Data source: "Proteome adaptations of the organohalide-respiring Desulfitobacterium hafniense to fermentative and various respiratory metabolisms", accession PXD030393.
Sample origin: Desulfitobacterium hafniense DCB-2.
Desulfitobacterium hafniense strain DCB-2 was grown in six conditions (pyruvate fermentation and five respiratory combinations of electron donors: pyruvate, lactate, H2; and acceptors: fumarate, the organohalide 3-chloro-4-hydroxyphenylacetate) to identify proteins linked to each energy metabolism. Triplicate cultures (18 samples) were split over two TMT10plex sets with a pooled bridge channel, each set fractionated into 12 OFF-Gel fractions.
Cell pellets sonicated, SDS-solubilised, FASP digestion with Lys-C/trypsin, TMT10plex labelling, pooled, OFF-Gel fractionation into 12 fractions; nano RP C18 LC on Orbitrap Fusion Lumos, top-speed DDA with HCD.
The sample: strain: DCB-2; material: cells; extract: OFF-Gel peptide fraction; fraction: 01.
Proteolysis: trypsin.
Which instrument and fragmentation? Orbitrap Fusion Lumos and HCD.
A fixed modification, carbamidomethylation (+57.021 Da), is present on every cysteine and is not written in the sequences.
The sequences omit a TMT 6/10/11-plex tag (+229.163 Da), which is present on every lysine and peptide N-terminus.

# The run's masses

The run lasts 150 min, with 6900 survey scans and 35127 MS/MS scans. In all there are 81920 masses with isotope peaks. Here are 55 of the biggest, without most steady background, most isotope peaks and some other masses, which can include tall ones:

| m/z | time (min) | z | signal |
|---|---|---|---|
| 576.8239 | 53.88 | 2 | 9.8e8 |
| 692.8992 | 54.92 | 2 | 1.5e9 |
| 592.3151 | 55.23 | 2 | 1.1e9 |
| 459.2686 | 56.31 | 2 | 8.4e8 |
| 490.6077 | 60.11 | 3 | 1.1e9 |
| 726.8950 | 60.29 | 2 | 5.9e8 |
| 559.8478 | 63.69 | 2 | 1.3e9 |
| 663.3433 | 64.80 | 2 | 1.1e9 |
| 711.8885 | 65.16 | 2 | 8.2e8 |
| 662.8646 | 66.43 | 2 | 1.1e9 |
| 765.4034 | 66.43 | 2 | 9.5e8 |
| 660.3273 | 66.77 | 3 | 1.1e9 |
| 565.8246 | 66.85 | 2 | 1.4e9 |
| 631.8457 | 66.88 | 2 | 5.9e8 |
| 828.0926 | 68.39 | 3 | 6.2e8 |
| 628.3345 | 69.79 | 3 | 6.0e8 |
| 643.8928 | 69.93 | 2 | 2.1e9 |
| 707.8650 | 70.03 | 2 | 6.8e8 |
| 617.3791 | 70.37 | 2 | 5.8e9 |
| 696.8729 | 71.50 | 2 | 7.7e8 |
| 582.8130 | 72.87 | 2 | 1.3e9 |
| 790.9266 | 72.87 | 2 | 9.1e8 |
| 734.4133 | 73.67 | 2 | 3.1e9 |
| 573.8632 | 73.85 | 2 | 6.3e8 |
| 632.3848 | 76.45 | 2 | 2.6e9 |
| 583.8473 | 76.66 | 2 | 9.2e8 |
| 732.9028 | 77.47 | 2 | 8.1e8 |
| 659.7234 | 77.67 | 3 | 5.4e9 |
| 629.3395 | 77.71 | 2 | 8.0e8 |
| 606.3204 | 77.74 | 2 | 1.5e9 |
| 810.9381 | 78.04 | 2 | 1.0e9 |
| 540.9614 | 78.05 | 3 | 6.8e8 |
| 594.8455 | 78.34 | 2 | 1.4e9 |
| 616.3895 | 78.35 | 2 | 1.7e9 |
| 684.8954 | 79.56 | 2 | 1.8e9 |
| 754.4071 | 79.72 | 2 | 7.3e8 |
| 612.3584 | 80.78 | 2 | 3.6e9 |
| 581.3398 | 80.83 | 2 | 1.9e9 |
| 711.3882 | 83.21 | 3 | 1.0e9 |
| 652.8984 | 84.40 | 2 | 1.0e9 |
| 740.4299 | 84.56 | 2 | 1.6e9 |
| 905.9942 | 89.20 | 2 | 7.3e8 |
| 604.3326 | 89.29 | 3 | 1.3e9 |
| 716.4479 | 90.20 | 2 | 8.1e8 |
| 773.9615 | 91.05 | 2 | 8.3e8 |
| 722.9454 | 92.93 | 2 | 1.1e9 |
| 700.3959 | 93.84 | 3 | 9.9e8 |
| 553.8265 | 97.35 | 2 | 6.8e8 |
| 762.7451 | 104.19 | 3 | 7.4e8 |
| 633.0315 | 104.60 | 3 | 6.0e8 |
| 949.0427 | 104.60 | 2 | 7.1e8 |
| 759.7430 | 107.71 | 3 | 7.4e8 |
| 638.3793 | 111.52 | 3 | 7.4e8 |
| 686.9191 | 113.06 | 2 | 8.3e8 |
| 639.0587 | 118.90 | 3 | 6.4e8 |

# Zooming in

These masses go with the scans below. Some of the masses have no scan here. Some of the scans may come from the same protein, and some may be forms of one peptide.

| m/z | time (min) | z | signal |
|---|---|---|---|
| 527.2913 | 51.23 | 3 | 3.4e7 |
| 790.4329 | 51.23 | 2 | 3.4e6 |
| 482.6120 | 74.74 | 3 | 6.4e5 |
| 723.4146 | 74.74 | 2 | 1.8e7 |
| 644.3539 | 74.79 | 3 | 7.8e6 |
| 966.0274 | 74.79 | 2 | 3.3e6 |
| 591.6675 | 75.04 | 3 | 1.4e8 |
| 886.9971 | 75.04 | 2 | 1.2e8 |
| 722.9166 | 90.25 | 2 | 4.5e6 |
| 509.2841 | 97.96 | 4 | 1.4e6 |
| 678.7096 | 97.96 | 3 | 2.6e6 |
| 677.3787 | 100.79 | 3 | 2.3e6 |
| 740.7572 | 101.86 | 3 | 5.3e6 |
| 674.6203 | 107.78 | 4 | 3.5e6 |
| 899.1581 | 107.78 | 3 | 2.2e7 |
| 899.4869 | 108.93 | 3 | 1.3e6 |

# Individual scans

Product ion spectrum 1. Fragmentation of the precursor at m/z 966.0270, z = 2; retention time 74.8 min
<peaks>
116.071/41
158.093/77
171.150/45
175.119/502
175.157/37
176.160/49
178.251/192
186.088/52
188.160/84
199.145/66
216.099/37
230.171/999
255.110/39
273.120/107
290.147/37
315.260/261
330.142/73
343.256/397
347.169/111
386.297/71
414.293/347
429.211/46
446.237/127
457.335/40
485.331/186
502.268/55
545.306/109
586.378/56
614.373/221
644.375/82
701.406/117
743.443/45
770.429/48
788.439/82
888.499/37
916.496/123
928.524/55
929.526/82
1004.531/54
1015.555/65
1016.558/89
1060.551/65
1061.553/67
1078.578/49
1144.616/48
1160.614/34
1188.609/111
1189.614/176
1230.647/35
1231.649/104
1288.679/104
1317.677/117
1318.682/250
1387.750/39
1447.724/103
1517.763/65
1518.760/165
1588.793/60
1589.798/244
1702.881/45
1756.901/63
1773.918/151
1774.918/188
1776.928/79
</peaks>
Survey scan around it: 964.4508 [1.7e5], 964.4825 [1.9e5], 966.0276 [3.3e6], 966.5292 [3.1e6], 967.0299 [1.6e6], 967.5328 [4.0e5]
Annotation:
175.12 → y1
290.15 → y2
347.17 → y3
446.24 → y4
545.31 → y5
644.38 → y6
743.44 → y7
928.52 → y9
1015.56 → y10
1230.65 → y12
1317.68 → y13
1517.76 → y15
1588.79 → y16
343.26 → b1
414.29 → b2
485.33 → b3
614.37 → b4
701.41 → b5
788.44 → b6
916.50 → b7
1060.55 → b9
1188.61 → b10
158.09 → y1-NH3
273.12 → y2-NH3
330.14 → y3-NH3
429.21 → y4-NH3
770.43 → b6-H2O
315.26 → a1
386.30 → a2
457.34 → a3
586.38 → a4
888.50 → a7
1160.61 → a10
171.15 → int VV-CO
186.09 → int GQ
199.15 → int VV
216.10 → int SQ
230.17 → cleaved tag
1061.55 → b9 isotope
Peptide: LAAESSQSGQVVVVGDR
ID confidence: 99%
Protein: 4-hydroxy-3-methylbut-2-enyl diphosphate reductase (ispH, B8G2Q3)

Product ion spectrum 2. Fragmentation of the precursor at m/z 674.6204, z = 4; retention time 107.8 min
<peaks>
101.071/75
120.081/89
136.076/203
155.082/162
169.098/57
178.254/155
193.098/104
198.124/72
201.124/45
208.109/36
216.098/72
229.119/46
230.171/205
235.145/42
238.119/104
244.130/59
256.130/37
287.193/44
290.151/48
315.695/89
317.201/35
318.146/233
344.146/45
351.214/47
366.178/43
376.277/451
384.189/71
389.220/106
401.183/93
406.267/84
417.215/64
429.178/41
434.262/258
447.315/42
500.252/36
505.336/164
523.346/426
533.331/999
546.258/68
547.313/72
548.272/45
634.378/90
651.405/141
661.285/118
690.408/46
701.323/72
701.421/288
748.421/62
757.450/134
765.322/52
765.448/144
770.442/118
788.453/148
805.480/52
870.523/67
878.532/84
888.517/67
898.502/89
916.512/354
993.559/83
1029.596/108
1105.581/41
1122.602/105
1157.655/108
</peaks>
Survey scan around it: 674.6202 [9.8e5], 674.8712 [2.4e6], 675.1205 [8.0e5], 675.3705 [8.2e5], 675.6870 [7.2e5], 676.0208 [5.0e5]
Annotation:
376.28 → y1
523.35 → y2
651.41 → y3
765.45 → y4
878.53 → y5
993.56 → y6
1122.60 → y7
287.19 → b1
434.26 → b2
533.33 → b3
701.42 → b5
788.45 → b6
916.51 → b7
1029.60 → b8
1157.66 → b9
634.38 → y3-NH3
748.42 → y4-NH3
1105.58 → y7-NH3
770.44 → b6-H2O
898.50 → b7-H2O
406.27 → a2
505.34 → a3
888.52 → a7
155.08 → int PG
169.10 → int PA
201.12 → int VE-CO
216.10 → int SQ
229.12 → int VE
238.12 → int PAS-H2O
256.13 → int PAS
318.15 → int PGY
344.15 → int VED
384.19 → int PASQ
417.22 → int PGYV
546.26 → int PGYVE
661.29 → int PGYVED
101.07 → imm Q
120.08 → imm F
136.08 → imm Y
230.17 → cleaved tag
Peptide: GFVPASQIQPGYVEDLNQFK
ID confidence: 99%
Protein: 4-hydroxy-3-methylbut-2-enyl diphosphate reductase (ispH, B8G2Q3)

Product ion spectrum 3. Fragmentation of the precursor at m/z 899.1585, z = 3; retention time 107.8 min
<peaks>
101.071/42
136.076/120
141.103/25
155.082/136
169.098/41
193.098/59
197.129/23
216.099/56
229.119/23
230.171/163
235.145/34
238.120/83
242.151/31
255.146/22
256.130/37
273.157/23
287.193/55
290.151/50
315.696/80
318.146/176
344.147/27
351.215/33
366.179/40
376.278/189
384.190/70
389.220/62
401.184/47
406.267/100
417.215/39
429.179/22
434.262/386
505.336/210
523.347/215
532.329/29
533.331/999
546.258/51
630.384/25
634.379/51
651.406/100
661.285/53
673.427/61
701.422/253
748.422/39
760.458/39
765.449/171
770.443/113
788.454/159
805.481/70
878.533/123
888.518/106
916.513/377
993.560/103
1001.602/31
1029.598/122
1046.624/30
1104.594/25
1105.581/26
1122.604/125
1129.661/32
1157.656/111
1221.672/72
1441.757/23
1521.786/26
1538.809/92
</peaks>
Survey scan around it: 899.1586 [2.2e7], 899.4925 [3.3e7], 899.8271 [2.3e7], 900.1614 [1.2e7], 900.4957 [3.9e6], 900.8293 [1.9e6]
The same neutral mass as scan 2, at another charge and at about the same time. Recurring here: that scan's b9, y1, y2, y3, y4, y5, y6 and y7.
Annotation:
376.28 → y1
523.35 → y2
651.41 → y3
765.45 → y4
878.53 → y5
993.56 → y6
1122.60 → y7
1221.67 → y8
1441.76 → y10
1538.81 → y11
287.19 → b1
434.26 → b2
533.33 → b3
630.38 → b4
701.42 → b5
788.45 → b6
916.51 → b7
1029.60 → b8
1157.66 → b9
634.38 → y3-NH3
748.42 → y4-NH3
1104.59 → y7-H2O
1105.58 → y7-NH3
1521.79 → y11-NH3
770.44 → b6-H2O
406.27 → a2
505.34 → a3
673.43 → a5
760.46 → a6
888.52 → a7
1001.60 → a8
1129.66 → a9
141.10 → int PA-CO
155.08 → int PG
169.10 → int PA
197.13 → int VP
216.10 → int SQ
229.12 → int VE
238.12 → int PAS-H2O
242.15 → int QI
256.13 → int PAS
318.15 → int PGY
344.15 → int VED
384.19 → int PASQ
417.22 → int PGYV
546.26 → int PGYVE
661.29 → int PGYVED
101.07 → imm Q
136.08 → imm Y
230.17 → cleaved tag
Peptide: GFVPASQIQPGYVEDLNQFK
ID confidence: 99%
Protein: 4-hydroxy-3-methylbut-2-enyl diphosphate reductase (ispH, B8G2Q3)

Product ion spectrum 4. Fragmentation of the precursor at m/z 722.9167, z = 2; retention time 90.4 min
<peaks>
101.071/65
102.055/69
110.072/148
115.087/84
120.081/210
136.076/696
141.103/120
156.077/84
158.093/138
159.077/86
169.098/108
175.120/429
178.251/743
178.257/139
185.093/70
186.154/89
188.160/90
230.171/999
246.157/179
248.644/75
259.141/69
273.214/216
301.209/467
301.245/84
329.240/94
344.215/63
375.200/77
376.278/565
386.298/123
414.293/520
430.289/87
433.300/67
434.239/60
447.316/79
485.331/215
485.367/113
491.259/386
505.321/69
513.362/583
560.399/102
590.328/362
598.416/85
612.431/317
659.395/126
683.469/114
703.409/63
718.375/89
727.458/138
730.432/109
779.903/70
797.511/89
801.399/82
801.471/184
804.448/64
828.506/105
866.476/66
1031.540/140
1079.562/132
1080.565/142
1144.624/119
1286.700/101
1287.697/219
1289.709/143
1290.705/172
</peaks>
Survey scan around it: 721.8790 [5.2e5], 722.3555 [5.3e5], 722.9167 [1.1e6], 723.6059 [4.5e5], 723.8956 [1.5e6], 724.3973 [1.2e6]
Annotation:
175.12 → y1
246.16 → y2
375.20 → y3
718.38 → y6
1031.54 → y9
1144.62 → y10
301.21 → b1
414.29 → b2
485.33 → b3
598.42 → b4
727.46 → b5
828.51 → b6
158.09 → y1-NH3
273.21 → a1
386.30 → a2
102.06 → imm E
230.17 → cleaved tag
Peptide: AIAIETLEEAR
ID confidence: 99%
Protein: 4-hydroxy-3-methylbut-2-enyl diphosphate reductase (ispH, B8G2Q3)

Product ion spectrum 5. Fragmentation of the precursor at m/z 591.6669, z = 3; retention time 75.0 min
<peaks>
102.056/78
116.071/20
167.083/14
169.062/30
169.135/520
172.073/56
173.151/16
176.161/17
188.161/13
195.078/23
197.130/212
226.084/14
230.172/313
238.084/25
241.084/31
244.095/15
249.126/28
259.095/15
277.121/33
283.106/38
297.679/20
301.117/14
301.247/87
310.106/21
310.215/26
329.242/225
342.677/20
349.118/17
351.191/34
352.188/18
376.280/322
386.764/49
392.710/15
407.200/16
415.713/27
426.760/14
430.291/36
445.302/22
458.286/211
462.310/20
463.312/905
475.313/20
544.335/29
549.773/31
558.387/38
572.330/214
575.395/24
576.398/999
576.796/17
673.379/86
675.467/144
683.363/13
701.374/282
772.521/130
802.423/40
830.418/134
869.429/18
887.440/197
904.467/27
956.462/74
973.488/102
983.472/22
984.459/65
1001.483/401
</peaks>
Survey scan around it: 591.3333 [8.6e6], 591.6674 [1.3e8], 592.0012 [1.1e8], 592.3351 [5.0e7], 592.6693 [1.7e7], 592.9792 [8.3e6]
Annotation:
376.28 → y1
463.31 → y2
576.40 → y3
675.47 → y4
772.52 → y5
386.76 → y5^2+
329.24 → b1
458.29 → b2
572.33 → b3
701.37 → b4
830.42 → b5
887.44 → b6
1001.48 → b7
445.30 → y2-H2O
558.39 → y3-H2O
683.36 → b4-H2O
869.43 → b6-H2O
983.47 → b7-H2O
984.46 → b7-NH3
301.25 → a1
430.29 → a2
544.34 → a3
673.38 → a4
802.42 → a5
973.49 → a7
169.14 → int PV-CO
172.07 → int GN
197.13 → int PV
226.08 → int EN-H2O
241.08 → int EE-H2O
244.10 → int EN
259.10 → int EE
283.11 → int EGN-H2O
301.12 → int EGN
310.22 → int PVL
102.06 → imm E
230.17 → cleaved tag
Peptide: VENEEGNPVLSK
ID confidence: 99%
Protein: 4-hydroxy-3-methylbut-2-enyl diphosphate reductase (ispH, B8G2Q3)

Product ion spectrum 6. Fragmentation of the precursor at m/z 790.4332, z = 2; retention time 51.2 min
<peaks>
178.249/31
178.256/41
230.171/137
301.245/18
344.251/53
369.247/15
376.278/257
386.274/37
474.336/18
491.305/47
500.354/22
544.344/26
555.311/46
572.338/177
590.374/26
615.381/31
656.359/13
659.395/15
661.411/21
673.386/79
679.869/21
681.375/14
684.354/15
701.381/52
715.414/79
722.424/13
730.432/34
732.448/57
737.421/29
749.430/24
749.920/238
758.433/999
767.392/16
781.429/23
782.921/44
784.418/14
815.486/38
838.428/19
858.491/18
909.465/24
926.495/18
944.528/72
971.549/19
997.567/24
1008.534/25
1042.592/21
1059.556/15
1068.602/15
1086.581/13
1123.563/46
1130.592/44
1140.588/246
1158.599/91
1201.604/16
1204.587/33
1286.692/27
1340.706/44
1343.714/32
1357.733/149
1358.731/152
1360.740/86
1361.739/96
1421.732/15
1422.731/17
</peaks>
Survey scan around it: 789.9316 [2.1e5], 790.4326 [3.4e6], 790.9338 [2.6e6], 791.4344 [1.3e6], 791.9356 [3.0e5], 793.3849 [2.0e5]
Annotation:
376.28 → y1
491.31 → y2
590.37 → y3
661.41 → y4
732.45 → y5
1008.53 → y7
1123.56 → y8
386.27 → b1
572.34 → b3
701.38 → b4
1204.59 → b9
815.49 → y6-CH4SO
944.53 → y7-CH4SO
1059.56 → y8-CH4SO
1130.59 → y9-CH4SO
555.31 → b3-NH3
684.35 → b4-NH3
784.42 → b5-CH4SO
926.50 → b7-CH4SO
1140.59 → b9-CH4SO
544.34 → a3
673.39 → a4
758.43 → precursor-CH4SO^2+
781.43 → precursor-H2O^2+
230.17 → cleaved tag
Peptide: RADEM(ox)AAVDK
ID confidence: 99%
Protein: 4-hydroxy-3-methylbut-2-enyl diphosphate reductase (ispH, B8G2Q3)

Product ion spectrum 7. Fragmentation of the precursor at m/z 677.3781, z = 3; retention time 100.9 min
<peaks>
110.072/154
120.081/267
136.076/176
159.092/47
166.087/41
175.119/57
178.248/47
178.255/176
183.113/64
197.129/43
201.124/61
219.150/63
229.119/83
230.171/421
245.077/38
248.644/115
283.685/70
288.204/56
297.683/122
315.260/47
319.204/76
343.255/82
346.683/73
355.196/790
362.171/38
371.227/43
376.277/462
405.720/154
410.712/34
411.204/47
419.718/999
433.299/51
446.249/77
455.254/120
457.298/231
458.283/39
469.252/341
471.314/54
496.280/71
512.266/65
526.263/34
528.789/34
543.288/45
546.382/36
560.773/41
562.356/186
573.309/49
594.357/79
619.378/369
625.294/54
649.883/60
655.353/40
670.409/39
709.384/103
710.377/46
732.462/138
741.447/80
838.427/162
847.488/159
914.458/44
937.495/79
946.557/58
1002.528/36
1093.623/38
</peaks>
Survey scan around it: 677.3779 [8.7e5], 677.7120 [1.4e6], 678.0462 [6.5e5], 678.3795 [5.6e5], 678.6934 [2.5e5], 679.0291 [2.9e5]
Annotation:
376.28 → y1
562.36 → y2
619.38 → y3
732.46 → y4
847.49 → y5
946.56 → y6
1093.62 → y7
343.26 → b1
457.30 → b2
594.36 → b3
297.68 → b3^2+
709.38 → b4
355.20 → b4^2+
838.43 → b5
419.72 → b5^2+
937.50 → b6
469.25 → b6^2+
710.38 → y10-NH3^2+
346.68 → b4-NH3^2+
410.71 → b5-H2O^2+
411.20 → b5-NH3^2+
315.26 → a1
201.12 → int EV-CO
229.12 → int EV
245.08 → int DE
362.17 → int FVD
110.07 → imm H
120.08 → imm F
159.09 → imm W
230.17 → cleaved tag
Peptide: INHDEVFVDLGWK
ID confidence: 99%
Protein: 4-hydroxy-3-methylbut-2-enyl diphosphate reductase (ispH, B8G2Q3)

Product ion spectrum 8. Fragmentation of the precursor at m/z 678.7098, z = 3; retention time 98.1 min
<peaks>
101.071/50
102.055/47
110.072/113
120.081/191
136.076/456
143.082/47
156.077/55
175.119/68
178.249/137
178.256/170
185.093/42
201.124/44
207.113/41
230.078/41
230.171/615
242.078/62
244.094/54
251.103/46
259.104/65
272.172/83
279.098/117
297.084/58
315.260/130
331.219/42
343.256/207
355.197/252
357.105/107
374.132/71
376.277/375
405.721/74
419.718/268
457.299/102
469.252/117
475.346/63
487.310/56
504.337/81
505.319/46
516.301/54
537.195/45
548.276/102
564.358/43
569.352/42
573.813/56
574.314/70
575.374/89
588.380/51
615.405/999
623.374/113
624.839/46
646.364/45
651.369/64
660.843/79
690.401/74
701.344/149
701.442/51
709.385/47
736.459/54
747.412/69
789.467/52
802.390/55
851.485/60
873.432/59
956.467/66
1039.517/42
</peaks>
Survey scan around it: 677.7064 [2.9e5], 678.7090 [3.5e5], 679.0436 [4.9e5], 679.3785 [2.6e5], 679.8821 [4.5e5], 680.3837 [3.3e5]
Relative to scan 7, the neutral mass is about 4.00 Da heavier. The peaks in common include scan 7's b1, b2, b4, b4^2+, b5^2+, b6^2+ and y1. Moved by the same mass: that scan's y3 to 623.37, y4 to 736.46, y5 to 851.49.
Annotation:
376.28 → y1
623.37 → y3
736.46 → y4
851.49 → y5
343.26 → b1
457.30 → b2
709.39 → b4
355.20 → b4^2+
419.72 → b5^2+
469.25 → b6^2+
315.26 → a1
102.06 → imm E
110.07 → imm H
120.08 → imm F
230.17 → cleaved tag
Peptide: INHDEVFVDLGW(kyn)K
ID confidence: 90%
Protein: 4-hydroxy-3-methylbut-2-enyl diphosphate reductase (ispH, B8G2Q3)

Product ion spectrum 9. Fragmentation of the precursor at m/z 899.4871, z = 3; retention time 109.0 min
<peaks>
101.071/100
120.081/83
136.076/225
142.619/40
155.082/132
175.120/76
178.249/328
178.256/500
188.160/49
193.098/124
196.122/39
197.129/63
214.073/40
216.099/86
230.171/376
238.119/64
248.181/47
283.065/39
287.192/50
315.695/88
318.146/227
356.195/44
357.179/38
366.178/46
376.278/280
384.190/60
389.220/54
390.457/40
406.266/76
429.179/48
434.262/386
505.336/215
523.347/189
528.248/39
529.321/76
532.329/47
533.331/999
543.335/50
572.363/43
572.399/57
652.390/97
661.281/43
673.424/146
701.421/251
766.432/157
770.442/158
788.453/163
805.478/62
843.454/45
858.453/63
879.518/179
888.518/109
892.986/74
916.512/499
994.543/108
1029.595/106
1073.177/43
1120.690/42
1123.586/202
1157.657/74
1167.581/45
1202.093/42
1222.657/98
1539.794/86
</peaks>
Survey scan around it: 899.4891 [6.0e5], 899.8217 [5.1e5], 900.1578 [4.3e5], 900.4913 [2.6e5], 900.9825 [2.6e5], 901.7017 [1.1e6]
Compared with scan 3, the neutral mass is about 0.99 Da heavier. Recurring here: scan 3's b3, b5, b6, b7, b8, b9, y1 and y2. Moved by the same mass: that scan's y3 to 652.39, y4 to 766.43, y5 to 879.52, y6 to 994.54, y7 to 1123.59.
Annotation:
376.28 → y1
523.35 → y2
652.39 → y3
766.43 → y4
879.52 → y5
994.54 → y6
1123.59 → y7
1222.66 → y8
1539.79 → y11
287.19 → b1
434.26 → b2
533.33 → b3
701.42 → b5
788.45 → b6
916.51 → b7
1029.60 → b8
1157.66 → b9
770.44 → b6-H2O
406.27 → a2
505.34 → a3
673.42 → a5
888.52 → a7
155.08 → int PG
197.13 → int VP
216.10 → int SQ
318.15 → int PGY
357.18 → int LNQ(deam)
384.19 → int PASQ
661.28 → int PGYVED
101.07 → imm Q
120.08 → imm F
136.08 → imm Y
230.17 → cleaved tag
Peptide: GFVPASQIQPGYVEDLNQ(deam)FK
ID confidence: 98%
Protein: 4-hydroxy-3-methylbut-2-enyl diphosphate reductase (ispH, B8G2Q3)

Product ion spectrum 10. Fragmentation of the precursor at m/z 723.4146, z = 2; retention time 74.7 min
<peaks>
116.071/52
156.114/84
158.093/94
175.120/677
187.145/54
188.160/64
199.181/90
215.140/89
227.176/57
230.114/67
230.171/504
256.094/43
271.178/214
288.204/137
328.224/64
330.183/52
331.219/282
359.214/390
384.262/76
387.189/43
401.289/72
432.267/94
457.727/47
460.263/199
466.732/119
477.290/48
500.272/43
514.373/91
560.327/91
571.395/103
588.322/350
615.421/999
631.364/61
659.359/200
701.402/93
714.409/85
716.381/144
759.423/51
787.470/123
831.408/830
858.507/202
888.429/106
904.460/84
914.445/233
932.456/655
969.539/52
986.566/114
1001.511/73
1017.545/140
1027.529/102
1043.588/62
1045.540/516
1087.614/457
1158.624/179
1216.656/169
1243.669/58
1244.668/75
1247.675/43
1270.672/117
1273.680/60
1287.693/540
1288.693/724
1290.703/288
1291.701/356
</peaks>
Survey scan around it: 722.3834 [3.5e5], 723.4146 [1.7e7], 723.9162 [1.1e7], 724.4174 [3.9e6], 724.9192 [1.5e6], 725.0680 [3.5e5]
Annotation:
175.12 → y1
288.20 → y2
401.29 → y3
514.37 → y4
615.42 → y5
787.47 → y7
858.51 → y8
986.57 → y9
1087.61 → y10
359.21 → b1
460.26 → b2
588.32 → b3
659.36 → b4
716.38 → b5
831.41 → b6
932.46 → b7
1045.54 → b8
1158.62 → b9
158.09 → y1-NH3
271.18 → y2-NH3
384.26 → y3-NH3
969.54 → y9-NH3
914.45 → b7-H2O
1027.53 → b8-H2O
331.22 → a1
432.27 → a2
560.33 → a3
631.36 → a4
904.46 → a7
1017.55 → a8
714.41 → precursor-H2O^2+
187.15 → int TL-CO
199.18 → int LI-CO
215.14 → int TL
227.18 → int LI
230.11 → int TQ
328.22 → int TLI
387.19 → int GDTL
230.17 → cleaved tag
Peptide: ETQAGDTLIIR
ID confidence: 99%
Protein: 4-hydroxy-3-methylbut-2-enyl diphosphate reductase (ispH, B8G2Q3)

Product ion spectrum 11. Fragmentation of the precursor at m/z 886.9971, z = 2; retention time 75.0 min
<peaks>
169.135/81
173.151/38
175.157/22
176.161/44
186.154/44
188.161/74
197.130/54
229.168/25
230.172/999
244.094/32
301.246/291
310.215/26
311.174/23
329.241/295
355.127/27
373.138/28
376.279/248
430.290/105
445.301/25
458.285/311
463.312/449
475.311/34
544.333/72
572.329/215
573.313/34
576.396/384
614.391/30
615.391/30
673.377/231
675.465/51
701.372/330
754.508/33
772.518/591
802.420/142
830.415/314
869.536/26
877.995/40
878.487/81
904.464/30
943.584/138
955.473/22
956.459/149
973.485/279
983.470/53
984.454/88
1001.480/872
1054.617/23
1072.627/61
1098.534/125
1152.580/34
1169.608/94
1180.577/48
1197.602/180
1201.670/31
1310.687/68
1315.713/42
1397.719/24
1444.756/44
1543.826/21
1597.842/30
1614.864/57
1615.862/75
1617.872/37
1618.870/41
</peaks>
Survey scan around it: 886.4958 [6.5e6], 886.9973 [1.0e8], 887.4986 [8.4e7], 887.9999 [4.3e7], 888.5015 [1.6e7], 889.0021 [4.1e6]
The same neutral mass as scan 5, at another charge and at about the same time. Recurring here: that scan's b4, b5, b7, y1, y2, y3, y4 and y5.
Annotation:
376.28 → y1
463.31 → y2
576.40 → y3
675.47 → y4
772.52 → y5
943.58 → y7
1072.63 → y8
1201.67 → y9
1315.71 → y10
1444.76 → y11
329.24 → b1
458.29 → b2
572.33 → b3
701.37 → b4
830.42 → b5
1001.48 → b7
1098.53 → b8
1197.60 → b9
1310.69 → b10
1397.72 → b11
445.30 → y2-H2O
754.51 → y5-H2O
869.54 → y6-NH3
1054.62 → y8-H2O
983.47 → b7-H2O
984.45 → b7-NH3
1180.58 → b9-NH3
301.25 → a1
430.29 → a2
544.33 → a3
673.38 → a4
802.42 → a5
973.49 → a7
1169.61 → a9
878.00 → precursor-H2O^2+
878.49 → precursor-NH3^2+
169.14 → int PV-CO
197.13 → int PV
244.09 → int EN
310.22 → int PVL
311.17 → int NPV
355.13 → int ENE-H2O
373.14 → int ENE
230.17 → cleaved tag
Peptide: VENEEGNPVLSK
ID confidence: 99%
Protein: 4-hydroxy-3-methylbut-2-enyl diphosphate reductase (ispH, B8G2Q3)

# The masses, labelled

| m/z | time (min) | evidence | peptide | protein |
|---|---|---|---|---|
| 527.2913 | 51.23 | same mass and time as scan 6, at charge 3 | RADEM(ox)AAVDK | ispH |
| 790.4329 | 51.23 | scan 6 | RADEM(ox)AAVDK | ispH |
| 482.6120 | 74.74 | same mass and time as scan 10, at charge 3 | ETQAGDTLIIR | ispH |
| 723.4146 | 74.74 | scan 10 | ETQAGDTLIIR | ispH |
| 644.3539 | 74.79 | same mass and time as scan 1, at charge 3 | LAAESSQSGQVVVVGDR | ispH |
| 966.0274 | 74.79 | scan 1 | LAAESSQSGQVVVVGDR | ispH |
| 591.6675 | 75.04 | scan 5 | VENEEGNPVLSK | ispH |
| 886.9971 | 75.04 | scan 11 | VENEEGNPVLSK | ispH |
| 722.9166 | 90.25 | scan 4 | AIAIETLEEAR | ispH |
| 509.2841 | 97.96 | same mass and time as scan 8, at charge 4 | INHDEVFVDLGW(kyn)K | ispH |
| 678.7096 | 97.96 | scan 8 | INHDEVFVDLGW(kyn)K | ispH |
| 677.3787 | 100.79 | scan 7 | INHDEVFVDLGWK | ispH |
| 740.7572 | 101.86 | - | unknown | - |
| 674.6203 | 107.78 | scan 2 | GFVPASQIQPGYVEDLNQFK | ispH |
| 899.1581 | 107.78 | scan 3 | GFVPASQIQPGYVEDLNQFK | ispH |
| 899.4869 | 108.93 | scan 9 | GFVPASQIQPGYVEDLNQ(deam)FK | ispH |

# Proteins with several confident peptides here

- Scans 1, 2, 3, 4, 5, 6, 7, 8, 9, 10 and 11: 7 peptides of 4-hydroxy-3-methylbut-2-enyl diphosphate reductase (ispH, B8G2Q3). These scans cover residues 60-70, 103-119, 135-145, 308-320, 355-366, 368-377 and 408-427 of its 661 residues.